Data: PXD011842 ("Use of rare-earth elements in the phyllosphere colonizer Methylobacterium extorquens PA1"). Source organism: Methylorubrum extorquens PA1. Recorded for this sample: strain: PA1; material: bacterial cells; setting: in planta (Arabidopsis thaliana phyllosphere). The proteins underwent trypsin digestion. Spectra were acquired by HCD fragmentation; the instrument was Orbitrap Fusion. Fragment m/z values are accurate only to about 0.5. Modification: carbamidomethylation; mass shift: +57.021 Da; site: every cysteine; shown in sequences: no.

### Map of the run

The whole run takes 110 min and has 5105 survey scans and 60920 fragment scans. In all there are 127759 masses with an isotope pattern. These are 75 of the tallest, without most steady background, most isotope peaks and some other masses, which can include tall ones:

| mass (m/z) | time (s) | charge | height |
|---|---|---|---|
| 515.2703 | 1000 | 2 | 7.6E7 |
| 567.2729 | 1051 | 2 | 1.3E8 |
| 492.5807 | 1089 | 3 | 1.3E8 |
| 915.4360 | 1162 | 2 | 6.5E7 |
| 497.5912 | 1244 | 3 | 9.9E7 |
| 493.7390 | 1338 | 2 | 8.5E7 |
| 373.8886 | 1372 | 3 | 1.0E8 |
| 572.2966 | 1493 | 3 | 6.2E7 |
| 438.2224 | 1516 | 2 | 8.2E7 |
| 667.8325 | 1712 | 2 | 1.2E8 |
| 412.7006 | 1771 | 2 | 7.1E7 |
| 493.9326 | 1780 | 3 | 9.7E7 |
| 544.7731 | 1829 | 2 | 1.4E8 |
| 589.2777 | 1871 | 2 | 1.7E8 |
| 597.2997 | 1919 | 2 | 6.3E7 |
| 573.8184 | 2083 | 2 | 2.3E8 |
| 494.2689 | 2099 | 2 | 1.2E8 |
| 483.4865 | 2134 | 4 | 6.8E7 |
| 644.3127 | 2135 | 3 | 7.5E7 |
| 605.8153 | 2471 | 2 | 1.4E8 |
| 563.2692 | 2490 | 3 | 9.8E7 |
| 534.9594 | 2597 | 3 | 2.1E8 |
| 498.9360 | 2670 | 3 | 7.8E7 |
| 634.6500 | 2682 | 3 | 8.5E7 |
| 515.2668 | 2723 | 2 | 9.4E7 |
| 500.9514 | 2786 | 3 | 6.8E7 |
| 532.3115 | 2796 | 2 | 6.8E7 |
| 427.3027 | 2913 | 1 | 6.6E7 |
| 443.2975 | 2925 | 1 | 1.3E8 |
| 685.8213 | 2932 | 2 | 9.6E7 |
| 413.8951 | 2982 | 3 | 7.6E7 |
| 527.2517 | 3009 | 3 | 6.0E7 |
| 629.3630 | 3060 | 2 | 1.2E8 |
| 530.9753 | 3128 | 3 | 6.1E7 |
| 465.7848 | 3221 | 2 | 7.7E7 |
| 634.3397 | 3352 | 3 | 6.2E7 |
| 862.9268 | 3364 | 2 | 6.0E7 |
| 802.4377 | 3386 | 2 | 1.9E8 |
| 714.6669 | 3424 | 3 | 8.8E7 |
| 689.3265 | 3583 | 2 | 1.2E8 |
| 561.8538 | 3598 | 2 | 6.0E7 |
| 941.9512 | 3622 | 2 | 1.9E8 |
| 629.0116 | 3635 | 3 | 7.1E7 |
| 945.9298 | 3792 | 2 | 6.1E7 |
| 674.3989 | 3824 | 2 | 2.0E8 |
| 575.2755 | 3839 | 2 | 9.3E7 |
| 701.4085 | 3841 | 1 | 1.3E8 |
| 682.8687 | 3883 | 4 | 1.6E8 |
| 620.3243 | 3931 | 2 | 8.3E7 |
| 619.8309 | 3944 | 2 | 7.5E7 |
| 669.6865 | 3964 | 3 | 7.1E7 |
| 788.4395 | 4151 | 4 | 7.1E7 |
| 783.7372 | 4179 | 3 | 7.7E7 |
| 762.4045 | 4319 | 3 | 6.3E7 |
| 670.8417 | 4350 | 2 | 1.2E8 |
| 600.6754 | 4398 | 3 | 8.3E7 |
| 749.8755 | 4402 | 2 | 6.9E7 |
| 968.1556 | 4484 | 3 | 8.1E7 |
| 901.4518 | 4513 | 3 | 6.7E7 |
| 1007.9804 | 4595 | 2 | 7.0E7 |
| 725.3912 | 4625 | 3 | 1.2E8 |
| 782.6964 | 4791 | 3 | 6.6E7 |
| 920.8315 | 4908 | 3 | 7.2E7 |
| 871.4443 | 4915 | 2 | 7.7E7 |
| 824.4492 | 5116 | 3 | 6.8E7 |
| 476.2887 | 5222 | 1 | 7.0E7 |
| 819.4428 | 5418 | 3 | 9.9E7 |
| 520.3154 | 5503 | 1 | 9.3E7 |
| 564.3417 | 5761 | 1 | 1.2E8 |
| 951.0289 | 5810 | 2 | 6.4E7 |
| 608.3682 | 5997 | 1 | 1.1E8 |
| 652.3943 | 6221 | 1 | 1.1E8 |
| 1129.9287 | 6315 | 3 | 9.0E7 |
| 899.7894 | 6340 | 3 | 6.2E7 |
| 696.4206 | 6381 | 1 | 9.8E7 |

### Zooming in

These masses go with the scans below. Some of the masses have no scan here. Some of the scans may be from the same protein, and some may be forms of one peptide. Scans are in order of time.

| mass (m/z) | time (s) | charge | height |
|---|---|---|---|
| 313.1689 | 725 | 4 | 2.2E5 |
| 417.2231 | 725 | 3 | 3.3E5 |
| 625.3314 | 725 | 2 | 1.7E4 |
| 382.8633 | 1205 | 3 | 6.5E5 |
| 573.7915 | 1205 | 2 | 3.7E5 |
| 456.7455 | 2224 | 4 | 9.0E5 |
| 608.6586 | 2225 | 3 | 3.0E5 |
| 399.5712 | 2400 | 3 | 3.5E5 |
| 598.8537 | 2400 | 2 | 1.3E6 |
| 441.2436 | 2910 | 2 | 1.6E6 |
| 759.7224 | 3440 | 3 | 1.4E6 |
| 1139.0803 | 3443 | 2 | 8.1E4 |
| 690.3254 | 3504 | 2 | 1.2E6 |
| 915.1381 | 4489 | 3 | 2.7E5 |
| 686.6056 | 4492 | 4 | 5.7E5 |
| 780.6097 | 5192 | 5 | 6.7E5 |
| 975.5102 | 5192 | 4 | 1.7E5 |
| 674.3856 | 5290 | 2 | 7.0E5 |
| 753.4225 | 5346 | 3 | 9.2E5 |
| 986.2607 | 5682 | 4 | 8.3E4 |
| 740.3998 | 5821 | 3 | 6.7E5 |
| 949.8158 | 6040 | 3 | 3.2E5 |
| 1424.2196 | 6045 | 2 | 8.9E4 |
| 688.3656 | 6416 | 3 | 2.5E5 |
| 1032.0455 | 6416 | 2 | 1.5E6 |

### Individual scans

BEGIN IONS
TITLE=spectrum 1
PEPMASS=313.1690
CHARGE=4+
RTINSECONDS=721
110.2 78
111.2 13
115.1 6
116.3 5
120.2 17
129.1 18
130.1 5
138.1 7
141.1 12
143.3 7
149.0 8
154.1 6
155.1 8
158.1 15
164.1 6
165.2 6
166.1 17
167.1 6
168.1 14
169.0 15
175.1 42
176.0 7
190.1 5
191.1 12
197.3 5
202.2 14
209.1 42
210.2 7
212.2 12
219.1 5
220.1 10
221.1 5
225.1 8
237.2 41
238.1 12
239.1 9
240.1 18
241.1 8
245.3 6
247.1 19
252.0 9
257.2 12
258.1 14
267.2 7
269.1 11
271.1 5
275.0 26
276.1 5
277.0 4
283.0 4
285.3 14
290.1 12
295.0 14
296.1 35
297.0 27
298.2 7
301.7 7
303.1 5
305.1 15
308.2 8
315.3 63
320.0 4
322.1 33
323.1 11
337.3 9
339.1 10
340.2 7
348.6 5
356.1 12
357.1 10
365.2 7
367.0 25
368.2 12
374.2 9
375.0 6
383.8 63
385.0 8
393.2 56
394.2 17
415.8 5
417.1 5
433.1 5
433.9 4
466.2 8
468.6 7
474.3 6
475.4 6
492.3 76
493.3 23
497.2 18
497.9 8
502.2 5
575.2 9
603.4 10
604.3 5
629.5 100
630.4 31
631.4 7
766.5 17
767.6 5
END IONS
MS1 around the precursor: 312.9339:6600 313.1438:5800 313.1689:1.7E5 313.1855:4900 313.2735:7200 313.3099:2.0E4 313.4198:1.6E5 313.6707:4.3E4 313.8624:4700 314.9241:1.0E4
Best match: QGAGAVHHVAFR
How sure: 0.99
From: Glyoxalase/bleomycin resistance protein/dioxygenase (Mchl_2609, B7L2G4, Methylorubrum extorquens)
Peak labels: 629.5 y5; 110.2 immonium H; 492.3 y4; 383.8 y6++; 315.3 y5++; 393.2 y3; 175.1 y1; 322.1 y2; 630.4 y5 M+1; 493.3 y4 M+1; 497.2 y9++; 240.1 b3-NH3; 394.2 y3 M+1; 766.5 y6; 158.1 a2 or y1-NH3; 168.1 b2-H2O; 257.2 b3; 466.2 b6-H2O; 474.3 y4-H2O; 767.6 y6 M+1

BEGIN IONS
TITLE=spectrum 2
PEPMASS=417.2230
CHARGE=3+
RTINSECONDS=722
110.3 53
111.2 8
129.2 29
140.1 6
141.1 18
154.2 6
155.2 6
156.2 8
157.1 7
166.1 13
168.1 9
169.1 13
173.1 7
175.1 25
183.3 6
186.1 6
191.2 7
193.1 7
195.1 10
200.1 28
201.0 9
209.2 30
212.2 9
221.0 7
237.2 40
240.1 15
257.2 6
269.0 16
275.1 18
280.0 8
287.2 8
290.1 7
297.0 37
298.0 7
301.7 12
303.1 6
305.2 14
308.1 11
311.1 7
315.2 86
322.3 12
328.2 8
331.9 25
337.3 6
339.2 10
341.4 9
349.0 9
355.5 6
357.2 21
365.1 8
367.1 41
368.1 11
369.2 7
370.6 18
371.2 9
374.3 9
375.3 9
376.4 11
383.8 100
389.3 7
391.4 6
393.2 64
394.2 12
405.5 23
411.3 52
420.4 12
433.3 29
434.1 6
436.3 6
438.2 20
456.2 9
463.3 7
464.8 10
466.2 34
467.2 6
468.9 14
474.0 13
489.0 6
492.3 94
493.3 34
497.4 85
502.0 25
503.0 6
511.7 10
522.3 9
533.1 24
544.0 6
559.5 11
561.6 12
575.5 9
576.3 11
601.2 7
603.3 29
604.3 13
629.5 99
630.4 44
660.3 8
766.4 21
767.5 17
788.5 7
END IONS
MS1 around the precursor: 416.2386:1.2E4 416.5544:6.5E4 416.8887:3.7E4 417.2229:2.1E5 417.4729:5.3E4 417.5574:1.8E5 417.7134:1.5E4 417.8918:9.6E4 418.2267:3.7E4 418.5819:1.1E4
The same neutral mass as scan 1, in a different charge state and at about the same time. The peaks in common include that scan's y2, y3, y4, y5, y5++, y6, y6++ and y9++.
Best match: QGAGAVHHVAFR
How sure: 0.99
From: Glyoxalase/bleomycin resistance protein/dioxygenase (Mchl_2609, B7L2G4, Methylorubrum extorquens)
Peak labels: 383.8 y6++; 629.5 y5; 492.3 y4; 315.2 y5++; 497.4 y9++; 393.2 y3; 411.3 p-H2O+++; 630.4 y5 M+1; 493.3 y4 M+1; 603.3 b7-H2O; 433.3 y7++; 175.1 y1; 533.1 y10++; 766.4 y6; 357.2 a5; 240.1 b3-NH3; 468.9 y8++; 305.2 y2-NH3; 169.1 b2-NH3; 604.3 b7-H2O M+1; 322.3 y2; 394.2 y3 M+1; 464.8 b10++; 168.1 b2-H2O; 311.1 b7++; 186.1 b2; 257.2 b3

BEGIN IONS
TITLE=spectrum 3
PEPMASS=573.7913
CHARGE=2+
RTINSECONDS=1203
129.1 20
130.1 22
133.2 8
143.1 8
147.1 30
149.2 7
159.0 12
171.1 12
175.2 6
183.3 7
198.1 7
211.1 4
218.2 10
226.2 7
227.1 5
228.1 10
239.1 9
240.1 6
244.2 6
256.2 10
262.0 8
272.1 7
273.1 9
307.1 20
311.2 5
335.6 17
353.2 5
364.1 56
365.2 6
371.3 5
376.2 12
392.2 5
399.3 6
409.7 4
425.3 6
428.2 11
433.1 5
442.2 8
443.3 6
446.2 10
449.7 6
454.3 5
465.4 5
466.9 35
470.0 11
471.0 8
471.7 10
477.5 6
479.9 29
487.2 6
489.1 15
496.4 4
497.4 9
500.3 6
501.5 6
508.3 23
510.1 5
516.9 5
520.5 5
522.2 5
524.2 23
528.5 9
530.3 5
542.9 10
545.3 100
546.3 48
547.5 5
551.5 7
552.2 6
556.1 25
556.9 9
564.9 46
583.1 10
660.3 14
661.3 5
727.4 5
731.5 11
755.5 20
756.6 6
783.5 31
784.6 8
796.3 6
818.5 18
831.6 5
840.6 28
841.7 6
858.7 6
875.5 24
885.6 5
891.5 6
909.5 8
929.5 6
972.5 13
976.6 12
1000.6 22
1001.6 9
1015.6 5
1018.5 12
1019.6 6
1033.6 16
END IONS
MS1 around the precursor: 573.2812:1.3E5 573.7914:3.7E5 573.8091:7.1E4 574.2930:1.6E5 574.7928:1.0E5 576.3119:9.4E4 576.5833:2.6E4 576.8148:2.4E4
Best match: IGTGSANGLNDK
How sure: 0.99
From: YceI family protein (KEC54_04830, A0AAX3WHC0, Methylorubrum extorquens)
Peak labels: 564.9 p-H2O++; 147.1 y1; 875.5 y9; 1000.6 b11; 130.1 y1-NH3; 129.1 y1-H2O; 818.5 y8; 1033.6 y11; 489.1 y10++ or y4; 660.3 y6; 171.1 b2; 976.6 y10; 376.2 y3; 731.5 y7; 1001.6 b11 M+1; 143.1 a2; 272.1 b3; 487.2 b6; 311.2 b4-H2O; 1015.6 y11-H2O; 661.3 y6 M+1; 885.6 b10

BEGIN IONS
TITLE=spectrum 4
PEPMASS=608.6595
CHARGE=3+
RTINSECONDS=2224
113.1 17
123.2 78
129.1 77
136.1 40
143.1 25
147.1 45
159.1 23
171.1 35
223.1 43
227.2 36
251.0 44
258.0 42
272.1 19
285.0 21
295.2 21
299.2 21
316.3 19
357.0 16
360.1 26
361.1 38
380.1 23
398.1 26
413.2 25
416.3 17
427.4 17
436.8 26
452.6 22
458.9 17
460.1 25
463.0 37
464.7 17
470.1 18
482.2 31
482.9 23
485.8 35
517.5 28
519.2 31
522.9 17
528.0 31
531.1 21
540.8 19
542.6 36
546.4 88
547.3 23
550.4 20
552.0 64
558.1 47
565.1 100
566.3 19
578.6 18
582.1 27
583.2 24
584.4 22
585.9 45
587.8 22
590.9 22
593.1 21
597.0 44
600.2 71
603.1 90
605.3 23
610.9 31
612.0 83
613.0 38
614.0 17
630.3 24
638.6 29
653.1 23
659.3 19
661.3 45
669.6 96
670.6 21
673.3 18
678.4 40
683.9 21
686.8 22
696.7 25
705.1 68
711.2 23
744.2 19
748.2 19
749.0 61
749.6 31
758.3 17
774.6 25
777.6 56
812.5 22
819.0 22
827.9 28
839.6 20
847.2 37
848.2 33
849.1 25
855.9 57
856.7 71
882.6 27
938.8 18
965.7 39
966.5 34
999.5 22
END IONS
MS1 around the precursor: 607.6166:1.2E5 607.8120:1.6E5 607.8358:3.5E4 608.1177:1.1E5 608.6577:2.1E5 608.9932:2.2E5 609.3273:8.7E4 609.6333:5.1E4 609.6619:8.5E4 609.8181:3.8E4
Relative to scan 3, the neutral mass is about 677.39 Da heavier. Shared peaks include that scan's b2, b3 and y1.
Best match: IGTGSAN[Deamidated]GLNDKLNAHLK
How sure: 0.85
Other contenders: IGTGSANGLNDKLN[Deamidated]AHLK (prob. 0.05)
Positional isomers that this scan does not fully resolve.
From: YceI family protein (KEC54_04830, A0AAX3WHC0, Methylorubrum extorquens)
Peak labels under the best match: 669.6 y12++; 612.0 y11++; 129.1 y1-H2O; 705.1 y13++; 855.9 y17++; 147.1 y1; 171.1 b2; 143.1 a2; 839.6 b17++; 272.1 b3; 659.3 b8; 416.3 b5

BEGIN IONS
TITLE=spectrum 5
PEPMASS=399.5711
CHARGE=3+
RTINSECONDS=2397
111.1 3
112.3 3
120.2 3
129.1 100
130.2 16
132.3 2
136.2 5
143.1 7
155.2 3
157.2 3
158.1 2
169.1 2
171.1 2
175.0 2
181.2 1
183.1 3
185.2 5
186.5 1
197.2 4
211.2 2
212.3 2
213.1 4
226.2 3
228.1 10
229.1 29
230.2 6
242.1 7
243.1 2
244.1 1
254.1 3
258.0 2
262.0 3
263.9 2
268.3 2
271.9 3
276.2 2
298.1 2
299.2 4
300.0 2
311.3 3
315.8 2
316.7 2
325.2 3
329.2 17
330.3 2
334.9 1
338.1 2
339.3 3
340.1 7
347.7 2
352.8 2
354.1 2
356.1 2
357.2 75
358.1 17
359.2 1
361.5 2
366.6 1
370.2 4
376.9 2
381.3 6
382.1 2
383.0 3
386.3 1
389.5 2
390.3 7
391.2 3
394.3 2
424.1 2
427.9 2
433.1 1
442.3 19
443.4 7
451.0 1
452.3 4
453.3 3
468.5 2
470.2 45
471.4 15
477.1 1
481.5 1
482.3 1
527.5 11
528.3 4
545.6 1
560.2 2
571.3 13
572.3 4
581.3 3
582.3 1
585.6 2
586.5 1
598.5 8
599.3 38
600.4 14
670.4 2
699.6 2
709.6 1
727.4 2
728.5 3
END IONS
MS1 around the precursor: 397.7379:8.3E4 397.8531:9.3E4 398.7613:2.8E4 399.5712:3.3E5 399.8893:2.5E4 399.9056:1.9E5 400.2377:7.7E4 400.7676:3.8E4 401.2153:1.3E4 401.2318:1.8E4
Best match: RAEIEAGLKPL
How sure: 0.99
From: Glyoxalase/bleomycin resistance protein/dioxygenase (Mchl_2609, B7L2G4, Methylorubrum extorquens)
Peak labels: 129.1 a1; 357.2 b3 or y3; 470.2 b4 or y4; 599.3 b5; 229.1 y2; 442.3 a4; 329.2 a3; 600.4 b5 M+1; 571.3 a5; 527.5 y5; 228.1 b2; 598.5 y6; 528.3 y5 M+1; 670.4 b6

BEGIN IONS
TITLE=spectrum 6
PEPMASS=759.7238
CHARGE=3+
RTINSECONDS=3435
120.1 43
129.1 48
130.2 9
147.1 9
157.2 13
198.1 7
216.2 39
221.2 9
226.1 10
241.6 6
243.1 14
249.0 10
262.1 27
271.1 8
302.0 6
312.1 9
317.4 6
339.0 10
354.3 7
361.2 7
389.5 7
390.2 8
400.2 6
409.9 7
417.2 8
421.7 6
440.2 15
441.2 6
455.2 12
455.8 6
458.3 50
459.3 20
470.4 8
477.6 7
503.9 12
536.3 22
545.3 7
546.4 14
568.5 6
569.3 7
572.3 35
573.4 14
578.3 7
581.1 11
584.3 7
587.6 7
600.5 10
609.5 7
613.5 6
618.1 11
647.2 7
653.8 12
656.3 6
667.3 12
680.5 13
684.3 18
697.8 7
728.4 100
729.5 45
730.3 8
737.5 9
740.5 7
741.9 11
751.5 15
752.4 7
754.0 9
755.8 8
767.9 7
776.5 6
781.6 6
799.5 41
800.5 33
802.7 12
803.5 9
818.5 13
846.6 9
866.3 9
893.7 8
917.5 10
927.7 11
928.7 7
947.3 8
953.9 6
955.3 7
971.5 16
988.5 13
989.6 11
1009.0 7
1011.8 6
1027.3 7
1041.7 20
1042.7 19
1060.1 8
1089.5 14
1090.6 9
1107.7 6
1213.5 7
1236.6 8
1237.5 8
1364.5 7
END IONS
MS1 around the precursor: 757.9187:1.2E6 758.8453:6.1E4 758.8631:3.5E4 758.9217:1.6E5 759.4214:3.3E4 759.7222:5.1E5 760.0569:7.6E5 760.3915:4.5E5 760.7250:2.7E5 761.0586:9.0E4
Best match: GVSKPVSFDATFNQAGVNPVDK
How sure: 0.99
From: YceI family protein (KEC54_04830, A0AAX3WHC0, Methylorubrum extorquens)
Peak labels: 728.4 y7; 458.3 y4; 129.1 a2 or y1-H2O; 729.5 y7 M+1; 120.1 immonium F; 799.5 y8; 216.2 a3; 572.3 y5; 262.1 y2; 536.3 b11-H2O++; 971.5 b10-NH3; 440.2 y4-H2O; 573.4 y5 M+1; 1089.5 b11; 988.5 b10; 157.2 b2; 917.5 b9; 147.1 y1; 754.0 p-H2O+++; 1090.6 b11 M+1; 1236.6 b12; 361.2 y3; 545.3 b11++; 354.3 b4-H2O; 568.5 b6; 400.2 y8++

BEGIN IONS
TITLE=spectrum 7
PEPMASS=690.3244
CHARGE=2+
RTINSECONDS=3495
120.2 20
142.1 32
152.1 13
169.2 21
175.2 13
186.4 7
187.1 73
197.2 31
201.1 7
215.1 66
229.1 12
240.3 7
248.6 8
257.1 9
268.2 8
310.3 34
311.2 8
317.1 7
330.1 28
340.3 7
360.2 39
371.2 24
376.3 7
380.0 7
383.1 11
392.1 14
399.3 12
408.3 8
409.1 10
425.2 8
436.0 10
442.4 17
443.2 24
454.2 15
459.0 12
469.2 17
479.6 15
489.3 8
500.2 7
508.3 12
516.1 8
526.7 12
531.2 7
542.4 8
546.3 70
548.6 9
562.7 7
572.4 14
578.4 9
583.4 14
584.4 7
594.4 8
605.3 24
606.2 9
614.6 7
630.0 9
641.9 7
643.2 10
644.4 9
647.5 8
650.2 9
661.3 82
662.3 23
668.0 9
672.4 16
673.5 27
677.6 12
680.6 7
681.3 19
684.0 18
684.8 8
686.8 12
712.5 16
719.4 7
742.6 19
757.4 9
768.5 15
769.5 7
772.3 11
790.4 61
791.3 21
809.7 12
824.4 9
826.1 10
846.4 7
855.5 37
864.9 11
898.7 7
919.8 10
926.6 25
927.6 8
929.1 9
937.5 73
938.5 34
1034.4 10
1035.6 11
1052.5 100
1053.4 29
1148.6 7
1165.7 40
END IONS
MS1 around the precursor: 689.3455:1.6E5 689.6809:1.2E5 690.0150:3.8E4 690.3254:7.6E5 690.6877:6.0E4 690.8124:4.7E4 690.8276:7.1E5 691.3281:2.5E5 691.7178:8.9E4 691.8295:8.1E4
Best match: LTLDFEDGEGQR
How sure: 0.99
From: Glyoxalase/bleomycin resistance protein/dioxygenase (Mchl_2609, B7L2G4, Methylorubrum extorquens)
Peak labels: 1052.5 y9; 661.3 y6; 187.1 a2; 937.5 y8; 546.3 y5; 215.1 b2; 790.4 y7; 1165.7 y10; 360.2 y3; 310.3 b3-H2O; 938.5 y8 M+1; 197.2 b2-H2O; 1053.4 y9 M+1; 443.2 b4; 662.3 y6 M+1; 791.3 y7 M+1; 120.2 immonium F; 681.3 p-H2O++; 583.4 y10++; 572.4 b5-H2O; 175.2 y1; 489.3 y4; 425.2 b4-H2O; 1148.6 y10-NH3; 719.4 b6

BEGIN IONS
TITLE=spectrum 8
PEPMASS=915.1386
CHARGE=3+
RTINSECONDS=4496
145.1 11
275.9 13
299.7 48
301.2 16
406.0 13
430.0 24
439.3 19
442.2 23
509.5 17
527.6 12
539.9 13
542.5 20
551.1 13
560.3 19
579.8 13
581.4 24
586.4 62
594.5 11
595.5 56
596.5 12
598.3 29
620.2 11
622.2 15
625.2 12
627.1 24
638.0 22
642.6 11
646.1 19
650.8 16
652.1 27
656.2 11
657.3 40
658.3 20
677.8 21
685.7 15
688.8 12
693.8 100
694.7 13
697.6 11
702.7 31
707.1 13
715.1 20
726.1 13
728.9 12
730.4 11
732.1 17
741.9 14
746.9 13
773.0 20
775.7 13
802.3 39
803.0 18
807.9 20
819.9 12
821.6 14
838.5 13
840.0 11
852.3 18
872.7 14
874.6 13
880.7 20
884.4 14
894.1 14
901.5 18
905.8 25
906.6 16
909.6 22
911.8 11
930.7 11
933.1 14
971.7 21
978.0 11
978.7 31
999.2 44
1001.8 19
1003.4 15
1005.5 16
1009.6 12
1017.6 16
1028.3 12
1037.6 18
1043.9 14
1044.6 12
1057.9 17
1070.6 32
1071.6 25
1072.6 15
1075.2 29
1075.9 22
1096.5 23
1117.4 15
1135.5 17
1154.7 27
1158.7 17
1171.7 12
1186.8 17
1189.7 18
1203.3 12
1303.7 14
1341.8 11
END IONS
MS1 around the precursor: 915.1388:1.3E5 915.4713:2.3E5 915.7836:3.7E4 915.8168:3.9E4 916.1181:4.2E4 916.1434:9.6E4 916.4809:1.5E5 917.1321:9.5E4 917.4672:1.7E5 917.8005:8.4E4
Best match: MQLTGLHHVTAITAQAADNLAFYTR
How sure: 0.99
From: Glyoxalase/bleomycin resistance protein/dioxygenase (Mchl_2609, B7L2G4, Methylorubrum extorquens)
Peak labels: 693.8 b13-H2O++ or b13-NH3++; 586.4 y4; 595.5 b11++; 999.2 y8; 657.3 y5; 802.3 b15++; 1070.6 y9; 702.7 b13++; 978.7 b19-H2O++; 652.1 b12++; 1071.6 y9 M+1; 658.3 y5 M+1; 439.3 y3; 901.5 b8-NH3; 1189.7 b11; 509.5 b9++; 1017.6 b9; 884.4 y7; 930.7 b18++

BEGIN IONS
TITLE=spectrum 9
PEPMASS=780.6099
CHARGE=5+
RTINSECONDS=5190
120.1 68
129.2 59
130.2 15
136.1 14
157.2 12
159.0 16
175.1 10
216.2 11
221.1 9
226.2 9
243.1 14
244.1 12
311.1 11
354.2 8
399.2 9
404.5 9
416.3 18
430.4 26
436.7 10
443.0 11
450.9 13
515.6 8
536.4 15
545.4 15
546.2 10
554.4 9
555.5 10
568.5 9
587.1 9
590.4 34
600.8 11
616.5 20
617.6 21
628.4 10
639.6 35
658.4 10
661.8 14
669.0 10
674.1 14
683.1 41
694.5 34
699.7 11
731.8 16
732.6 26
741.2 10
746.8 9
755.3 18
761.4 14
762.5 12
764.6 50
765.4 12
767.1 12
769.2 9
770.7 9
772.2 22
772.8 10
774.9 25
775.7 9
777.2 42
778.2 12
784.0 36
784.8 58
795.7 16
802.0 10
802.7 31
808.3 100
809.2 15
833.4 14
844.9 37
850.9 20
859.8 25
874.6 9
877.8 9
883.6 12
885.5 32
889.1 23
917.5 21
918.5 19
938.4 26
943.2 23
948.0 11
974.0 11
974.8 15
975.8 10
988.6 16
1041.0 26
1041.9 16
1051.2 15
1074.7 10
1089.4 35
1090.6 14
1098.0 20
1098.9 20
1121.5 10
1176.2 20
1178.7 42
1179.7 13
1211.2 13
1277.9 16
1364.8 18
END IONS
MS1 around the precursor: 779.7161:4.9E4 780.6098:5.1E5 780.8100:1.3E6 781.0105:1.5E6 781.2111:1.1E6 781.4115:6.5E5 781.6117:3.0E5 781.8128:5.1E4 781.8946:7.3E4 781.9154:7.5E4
Relative to scan 6, the neutral mass is about 1621.86 Da heavier. The peaks in common include scan 6's b2, b6, b9 and b10. Shifted by that mass, divided by the ion's charge: that scan's y8++ to 1211.2 (y22++ here).
Best match: GVSKPVSFDATFNQAGVNPVDKIYSVGFDGWTVIKR
How sure: 0.99
From: YceI family protein (KEC54_04830, A0AAX3WHC0, Methylorubrum extorquens)
Peak labels: 120.1 immonium F; 129.2 a2; 764.6 y13++; 1178.7 y10; 777.2 p-H2O^5; 683.1 y12++; 639.6 y11++; 694.5 y18+++; 885.5 y15++; 802.7 y6; 1041.0 y18++; 859.8 y7; 917.5 b9; 1098.0 y19++; 616.5 y5; 1364.8 y12; 416.3 y3; 988.6 b10; 1277.9 y11; 159.0 immonium W; 974.8 y8; 136.1 immonium Y; 1179.7 y10 M+1; 1211.2 y22++; 157.2 b2; 975.8 y8 M+1; 175.1 y1; 568.5 b6; 515.6 y4

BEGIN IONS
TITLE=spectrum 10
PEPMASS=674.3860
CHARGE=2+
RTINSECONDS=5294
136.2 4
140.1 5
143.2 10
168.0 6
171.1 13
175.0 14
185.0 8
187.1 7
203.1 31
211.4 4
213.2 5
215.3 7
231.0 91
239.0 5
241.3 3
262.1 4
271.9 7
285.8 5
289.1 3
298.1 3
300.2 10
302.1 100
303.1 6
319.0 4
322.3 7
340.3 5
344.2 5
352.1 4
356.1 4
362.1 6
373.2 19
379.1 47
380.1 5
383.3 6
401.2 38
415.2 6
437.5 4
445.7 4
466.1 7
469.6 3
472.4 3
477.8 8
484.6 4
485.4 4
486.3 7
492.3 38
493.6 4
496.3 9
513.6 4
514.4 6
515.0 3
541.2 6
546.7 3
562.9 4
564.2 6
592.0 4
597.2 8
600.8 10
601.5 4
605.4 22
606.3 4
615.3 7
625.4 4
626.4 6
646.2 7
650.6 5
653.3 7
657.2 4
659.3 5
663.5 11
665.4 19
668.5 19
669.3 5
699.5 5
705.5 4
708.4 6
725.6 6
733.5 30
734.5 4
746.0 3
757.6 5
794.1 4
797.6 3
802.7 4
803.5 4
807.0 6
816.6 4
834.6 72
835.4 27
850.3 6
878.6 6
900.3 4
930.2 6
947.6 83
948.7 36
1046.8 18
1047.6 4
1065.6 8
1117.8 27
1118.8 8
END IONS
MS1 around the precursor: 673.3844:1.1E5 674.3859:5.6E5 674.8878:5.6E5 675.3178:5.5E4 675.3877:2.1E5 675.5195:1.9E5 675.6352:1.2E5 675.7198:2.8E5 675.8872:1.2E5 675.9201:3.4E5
Best match: TEAVLTQILGFR
How sure: 0.99
From: Glyoxalase/bleomycin resistance protein/dioxygenase (Mchl_2609, B7L2G4, Methylorubrum extorquens)
Peak labels: 302.1 b3; 231.0 b2; 947.6 y8; 834.6 y7; 379.1 y3; 401.2 b4; 492.3 y4; 948.7 y8 M+1; 203.1 a2; 733.5 y6; 835.4 y7 M+1; 1117.8 y10; 605.4 y5; 665.4 p-H2O++; 373.2 a4; 1046.8 y9; 175.0 y1; 496.3 b5-H2O; 597.2 b6-H2O; 1118.8 y10 M+1; 486.3 a5; 615.3 b6; 322.3 y2; 514.4 b5; 383.3 b4-H2O; 213.2 b2-H2O; 380.1 y3 M+1; 606.3 y5 M+1; 734.5 y6 M+1; 1047.6 y9 M+1

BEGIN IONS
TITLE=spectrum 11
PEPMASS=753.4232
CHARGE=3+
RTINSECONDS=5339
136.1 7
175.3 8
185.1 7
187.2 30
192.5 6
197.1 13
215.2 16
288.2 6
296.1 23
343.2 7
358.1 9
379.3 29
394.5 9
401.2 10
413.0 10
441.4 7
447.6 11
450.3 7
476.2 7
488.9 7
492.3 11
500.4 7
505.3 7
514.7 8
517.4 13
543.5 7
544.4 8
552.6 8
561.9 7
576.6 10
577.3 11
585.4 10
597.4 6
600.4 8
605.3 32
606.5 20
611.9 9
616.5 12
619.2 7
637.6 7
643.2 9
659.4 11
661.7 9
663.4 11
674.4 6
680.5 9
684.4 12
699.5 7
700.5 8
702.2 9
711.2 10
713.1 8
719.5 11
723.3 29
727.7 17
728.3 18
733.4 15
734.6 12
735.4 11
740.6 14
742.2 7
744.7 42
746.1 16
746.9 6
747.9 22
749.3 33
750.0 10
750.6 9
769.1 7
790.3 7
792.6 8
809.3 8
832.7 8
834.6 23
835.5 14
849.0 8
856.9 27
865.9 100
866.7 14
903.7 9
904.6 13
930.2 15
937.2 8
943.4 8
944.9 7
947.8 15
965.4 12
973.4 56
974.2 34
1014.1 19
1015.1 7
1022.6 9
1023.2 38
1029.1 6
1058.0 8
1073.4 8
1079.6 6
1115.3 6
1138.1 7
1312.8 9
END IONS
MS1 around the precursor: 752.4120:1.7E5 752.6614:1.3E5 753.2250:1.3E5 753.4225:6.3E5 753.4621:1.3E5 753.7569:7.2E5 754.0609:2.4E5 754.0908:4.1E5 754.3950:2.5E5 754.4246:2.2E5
Compared with scan 10, the neutral mass is about 910.49 Da heavier. The peaks in common include scan 10's y1, y3, y4, y5, y6, y7 and y8.
Best match: LTVSQPERTEAVLTQILGFR
How sure: 0.99
From: Glyoxalase/bleomycin resistance protein/dioxygenase (Mchl_2609, B7L2G4, Methylorubrum extorquens)
Peak labels: 865.9 y15++; 973.4 y17++; 605.3 y5; 187.2 a2; 379.3 y3; 834.6 y7; 215.2 b2; 947.8 y8; 733.4 y6; 835.5 y7 M+1; 197.1 b2-H2O; 492.3 y4; 401.2 b4; 1022.6 y18++; 713.1 b13++; 1073.4 y19++; 175.3 y1; 674.4 y12++

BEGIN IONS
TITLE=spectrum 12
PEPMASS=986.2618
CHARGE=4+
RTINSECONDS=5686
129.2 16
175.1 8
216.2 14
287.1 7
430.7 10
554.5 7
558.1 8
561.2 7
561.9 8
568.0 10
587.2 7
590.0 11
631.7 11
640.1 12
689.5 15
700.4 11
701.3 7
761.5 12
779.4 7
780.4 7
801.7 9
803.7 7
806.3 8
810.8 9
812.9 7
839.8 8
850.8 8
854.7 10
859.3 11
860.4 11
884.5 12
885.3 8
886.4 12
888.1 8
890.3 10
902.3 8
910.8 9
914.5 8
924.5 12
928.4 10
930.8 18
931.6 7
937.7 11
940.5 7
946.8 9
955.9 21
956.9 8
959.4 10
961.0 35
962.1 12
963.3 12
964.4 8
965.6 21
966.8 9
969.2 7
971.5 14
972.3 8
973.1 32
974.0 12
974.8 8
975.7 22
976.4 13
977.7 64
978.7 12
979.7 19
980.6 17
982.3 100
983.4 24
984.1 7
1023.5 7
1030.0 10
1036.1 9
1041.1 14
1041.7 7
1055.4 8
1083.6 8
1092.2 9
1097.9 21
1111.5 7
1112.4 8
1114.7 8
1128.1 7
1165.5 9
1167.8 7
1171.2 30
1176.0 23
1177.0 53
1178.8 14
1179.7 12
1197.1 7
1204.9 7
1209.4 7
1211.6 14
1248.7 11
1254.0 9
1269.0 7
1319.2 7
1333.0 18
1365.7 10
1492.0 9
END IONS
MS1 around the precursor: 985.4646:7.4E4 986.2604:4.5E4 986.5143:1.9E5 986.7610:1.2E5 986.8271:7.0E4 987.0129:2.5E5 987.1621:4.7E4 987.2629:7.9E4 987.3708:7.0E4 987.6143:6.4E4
Best match: [Carbamyl]-GVSKPVSFDATFNQAGVNPVDKIYSVGFDGWTVIKR
How sure: 0.45
Other contenders: anything else (prob. 0.55)
From: YceI family protein (KEC54_04830, A0AAX3WHC0, Methylorubrum extorquens), if the peptide is right
Peak labels: 1177.0 y32+++; 1176.0 y21++; 1097.9 y19++; 1041.1 y18++; 971.5 y26+++ or b19-H2O++; 1211.6 y22++; 1178.8 y10; 1179.7 y10 M+1; 761.5 b14++; 860.4 b24+++; 937.7 y25+++; 590.0 y10++; 1248.7 y34+++; 1030.0 b20++; 1492.0 y27++; 850.8 y23+++; 1114.7 b11-H2O; 175.1 y1; 287.1 b3; 1111.5 y30+++

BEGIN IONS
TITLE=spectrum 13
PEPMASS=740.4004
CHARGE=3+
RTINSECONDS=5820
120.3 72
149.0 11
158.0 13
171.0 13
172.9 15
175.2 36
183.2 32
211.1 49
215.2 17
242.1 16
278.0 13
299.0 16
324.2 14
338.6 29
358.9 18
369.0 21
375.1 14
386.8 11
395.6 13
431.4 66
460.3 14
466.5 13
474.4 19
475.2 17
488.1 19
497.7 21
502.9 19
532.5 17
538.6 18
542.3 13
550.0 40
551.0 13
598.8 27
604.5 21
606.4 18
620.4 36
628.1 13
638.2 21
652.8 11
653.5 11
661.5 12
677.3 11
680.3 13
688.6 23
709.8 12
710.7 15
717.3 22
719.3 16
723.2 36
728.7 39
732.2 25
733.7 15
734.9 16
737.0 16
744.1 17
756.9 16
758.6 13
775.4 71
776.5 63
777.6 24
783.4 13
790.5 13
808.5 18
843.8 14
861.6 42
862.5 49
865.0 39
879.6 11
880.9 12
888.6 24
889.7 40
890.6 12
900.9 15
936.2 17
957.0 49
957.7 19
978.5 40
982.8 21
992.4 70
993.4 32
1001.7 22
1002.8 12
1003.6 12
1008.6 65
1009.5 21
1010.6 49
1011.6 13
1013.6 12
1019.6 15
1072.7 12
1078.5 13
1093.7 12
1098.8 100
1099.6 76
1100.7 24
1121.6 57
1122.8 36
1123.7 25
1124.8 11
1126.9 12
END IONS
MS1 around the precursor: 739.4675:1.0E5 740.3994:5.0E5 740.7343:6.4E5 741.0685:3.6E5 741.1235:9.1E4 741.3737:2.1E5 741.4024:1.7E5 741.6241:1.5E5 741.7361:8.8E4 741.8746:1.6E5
Best match: RSEFGVNAFLPLLGDEVSLR
How sure: 0.99
From: YceI family protein (KEC54_04830, A0AAX3WHC0, Methylorubrum extorquens)
Peak labels: 1098.8 y10; 1099.6 y10 M+1; 120.3 immonium F; 775.4 y7; 431.4 b8++; 1008.6 b9; 1121.6 b10; 861.6 b8; 550.0 y10++; 175.2 y1; 1122.8 b10 M+1; 723.2 b13++; 888.6 y8; 1001.7 y9; 1009.5 b9 M+1; 474.4 y4; 606.4 y11++; 790.5 b7; 680.3 y12++; 1002.8 y9 M+1

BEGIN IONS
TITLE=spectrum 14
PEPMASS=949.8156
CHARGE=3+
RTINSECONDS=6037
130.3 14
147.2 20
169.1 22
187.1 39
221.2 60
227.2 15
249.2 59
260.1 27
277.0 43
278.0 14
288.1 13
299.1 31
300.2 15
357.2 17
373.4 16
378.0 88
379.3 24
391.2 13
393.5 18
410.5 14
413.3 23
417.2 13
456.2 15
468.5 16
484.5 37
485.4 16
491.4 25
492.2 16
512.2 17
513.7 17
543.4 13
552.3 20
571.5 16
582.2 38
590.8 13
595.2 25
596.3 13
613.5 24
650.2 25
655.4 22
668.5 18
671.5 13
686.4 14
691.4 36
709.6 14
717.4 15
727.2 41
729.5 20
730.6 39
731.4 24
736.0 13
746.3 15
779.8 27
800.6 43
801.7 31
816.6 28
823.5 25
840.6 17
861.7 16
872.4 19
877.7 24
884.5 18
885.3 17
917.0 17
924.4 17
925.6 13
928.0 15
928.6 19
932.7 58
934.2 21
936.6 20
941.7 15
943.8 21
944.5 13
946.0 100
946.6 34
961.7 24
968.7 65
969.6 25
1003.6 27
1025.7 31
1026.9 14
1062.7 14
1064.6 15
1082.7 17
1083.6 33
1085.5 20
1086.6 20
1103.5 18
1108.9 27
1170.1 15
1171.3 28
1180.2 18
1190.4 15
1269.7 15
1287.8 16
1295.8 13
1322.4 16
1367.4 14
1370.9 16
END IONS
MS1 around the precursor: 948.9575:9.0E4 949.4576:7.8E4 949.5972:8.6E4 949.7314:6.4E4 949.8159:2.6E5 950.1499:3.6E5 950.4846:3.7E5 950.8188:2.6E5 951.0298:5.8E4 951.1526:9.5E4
Best match: TFELPEGEVTVFETGEGGPAAEVQLLK
How sure: 0.99
From: Glyoxalase/bleomycin resistance protein/dioxygenase (Mchl_2609, B7L2G4, Methylorubrum extorquens)
Peak labels: 378.0 b3; 968.7 y9; 221.2 a2; 249.2 b2; 800.6 y7; 187.1 y3++; 1025.7 y10; 260.1 y2; 491.4 b4; 969.6 y9 M+1; 823.5 y16++; 1085.5 b10-H2O; 147.2 y1; 729.5 y6; 1103.5 b10; 1082.7 y11; 373.4 y3; 717.4 b6; 1026.9 y10 M+1

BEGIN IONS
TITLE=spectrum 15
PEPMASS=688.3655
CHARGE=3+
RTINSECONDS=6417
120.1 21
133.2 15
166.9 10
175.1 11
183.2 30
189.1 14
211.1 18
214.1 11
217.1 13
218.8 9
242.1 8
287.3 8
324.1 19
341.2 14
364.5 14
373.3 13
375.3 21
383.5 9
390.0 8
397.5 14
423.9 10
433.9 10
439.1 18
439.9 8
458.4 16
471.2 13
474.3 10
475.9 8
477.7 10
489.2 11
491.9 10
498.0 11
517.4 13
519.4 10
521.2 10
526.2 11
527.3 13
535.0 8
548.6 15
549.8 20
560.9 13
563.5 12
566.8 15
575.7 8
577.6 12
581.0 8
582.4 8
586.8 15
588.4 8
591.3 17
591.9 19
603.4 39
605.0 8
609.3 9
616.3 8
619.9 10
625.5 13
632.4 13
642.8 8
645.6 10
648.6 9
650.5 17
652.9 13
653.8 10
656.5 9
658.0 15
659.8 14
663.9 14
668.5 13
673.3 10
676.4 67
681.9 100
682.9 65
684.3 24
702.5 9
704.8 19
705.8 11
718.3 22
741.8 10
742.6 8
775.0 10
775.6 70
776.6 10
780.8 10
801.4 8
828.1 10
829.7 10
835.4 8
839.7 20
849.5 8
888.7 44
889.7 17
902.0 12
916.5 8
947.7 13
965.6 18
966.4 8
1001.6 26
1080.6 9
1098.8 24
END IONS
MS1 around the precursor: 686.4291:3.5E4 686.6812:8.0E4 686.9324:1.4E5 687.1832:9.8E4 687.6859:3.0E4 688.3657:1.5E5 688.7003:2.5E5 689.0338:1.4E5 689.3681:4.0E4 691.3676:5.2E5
Compared with scan 13, this peptide measures about 156.10 Da lighter. Recurring here: that scan's y1, y7, y9 and y10. Shifted by that mass: scan 13's b10 to 965.6 (b9 here).
Best match: SEFGVNAFLPLLGDEVSLR
How sure: 0.99
From: YceI family protein (KEC54_04830, A0AAX3WHC0, Methylorubrum extorquens)
Peak labels: 775.6 y7; 888.7 b17++ or y8; 603.4 y5; 1001.6 y9; 1098.8 y10; 718.3 y6; 120.1 immonium F; 375.3 y3; 965.6 b9; 217.1 b2; 175.1 y1; 474.3 y4 or b9-H2O++; 776.6 y7 M+1; 588.4 b11++; 966.4 b9 M+1

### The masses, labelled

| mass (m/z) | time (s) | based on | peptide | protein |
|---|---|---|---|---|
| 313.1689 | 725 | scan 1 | QGAGAVHHVAFR | Glyoxalase/bleomycin resistance protein/dioxygenase (B7L2G4) |
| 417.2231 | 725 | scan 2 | QGAGAVHHVAFR | Glyoxalase/bleomycin resistance protein/dioxygenase (B7L2G4) |
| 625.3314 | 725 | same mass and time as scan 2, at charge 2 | QGAGAVHHVAFR | Glyoxalase/bleomycin resistance protein/dioxygenase (B7L2G4) |
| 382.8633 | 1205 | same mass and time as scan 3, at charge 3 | IGTGSANGLNDK | YceI family protein (A0AAX3WHC0) |
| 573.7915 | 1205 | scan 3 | IGTGSANGLNDK | YceI family protein (A0AAX3WHC0) |
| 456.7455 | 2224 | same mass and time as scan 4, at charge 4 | IGTGSAN[Deamidated]GLNDKLNAHLK (site uncertain) | YceI family protein (A0AAX3WHC0) |
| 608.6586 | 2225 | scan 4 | IGTGSAN[Deamidated]GLNDKLNAHLK (site uncertain) | YceI family protein (A0AAX3WHC0) |
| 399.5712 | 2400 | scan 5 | RAEIEAGLKPL | Glyoxalase/bleomycin resistance protein/dioxygenase (B7L2G4) |
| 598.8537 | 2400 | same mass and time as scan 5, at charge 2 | RAEIEAGLKPL | Glyoxalase/bleomycin resistance protein/dioxygenase (B7L2G4) |
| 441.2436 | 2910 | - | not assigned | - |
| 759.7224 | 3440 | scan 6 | GVSKPVSFDATFNQAGVNPVDK | YceI family protein (A0AAX3WHC0) |
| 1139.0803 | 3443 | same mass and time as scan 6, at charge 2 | GVSKPVSFDATFNQAGVNPVDK | YceI family protein (A0AAX3WHC0) |
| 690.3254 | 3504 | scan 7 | LTLDFEDGEGQR | Glyoxalase/bleomycin resistance protein/dioxygenase (B7L2G4) |
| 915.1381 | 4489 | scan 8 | MQLTGLHHVTAITAQAADNLAFYTR | Glyoxalase/bleomycin resistance protein/dioxygenase (B7L2G4) |
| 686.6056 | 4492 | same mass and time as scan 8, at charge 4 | MQLTGLHHVTAITAQAADNLAFYTR | Glyoxalase/bleomycin resistance protein/dioxygenase (B7L2G4) |
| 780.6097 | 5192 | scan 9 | GVSKPVSFDATFNQAGVNPVDKIYSVGFDGWTVIKR | YceI family protein (A0AAX3WHC0) |
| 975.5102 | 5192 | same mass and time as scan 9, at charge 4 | GVSKPVSFDATFNQAGVNPVDKIYSVGFDGWTVIKR | YceI family protein (A0AAX3WHC0) |
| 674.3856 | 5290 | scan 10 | TEAVLTQILGFR | Glyoxalase/bleomycin resistance protein/dioxygenase (B7L2G4) |
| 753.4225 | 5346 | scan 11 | LTVSQPERTEAVLTQILGFR | Glyoxalase/bleomycin resistance protein/dioxygenase (B7L2G4) |
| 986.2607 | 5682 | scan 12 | [Carbamyl]-GVSKPVSFDATFNQAGVNPVDKIYSVGFDGWTVIKR (only a guess) | YceI family protein (A0AAX3WHC0), if the peptide is right |
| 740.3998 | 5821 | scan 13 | RSEFGVNAFLPLLGDEVSLR | YceI family protein (A0AAX3WHC0) |
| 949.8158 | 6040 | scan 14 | TFELPEGEVTVFETGEGGPAAEVQLLK | Glyoxalase/bleomycin resistance protein/dioxygenase (B7L2G4) |
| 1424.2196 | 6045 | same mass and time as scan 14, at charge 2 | TFELPEGEVTVFETGEGGPAAEVQLLK | Glyoxalase/bleomycin resistance protein/dioxygenase (B7L2G4) |
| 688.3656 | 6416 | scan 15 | SEFGVNAFLPLLGDEVSLR | YceI family protein (A0AAX3WHC0) |
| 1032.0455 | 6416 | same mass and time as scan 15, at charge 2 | SEFGVNAFLPLLGDEVSLR | YceI family protein (A0AAX3WHC0) |

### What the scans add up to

- Scans 1, 2, 5, 7, 8, 10, 11 and 14: 7 peptides of Glyoxalase/bleomycin resistance protein/dioxygenase (Mchl_2609, B7L2G4, Methylorubrum extorquens). These scans cover residues 1-25, 113-124, 158-177, 181-207, 215-226 and 300-310 of its 310 residues.
- Scans 3, 4, 6, 9, 13 and 15: 6 peptides of YceI family protein (KEC54_04830, A0AAX3WHC0, Methylorubrum extorquens). These scans cover residues 96-113 and 151-205 of its 213 residues. Scan 12 may belong here too.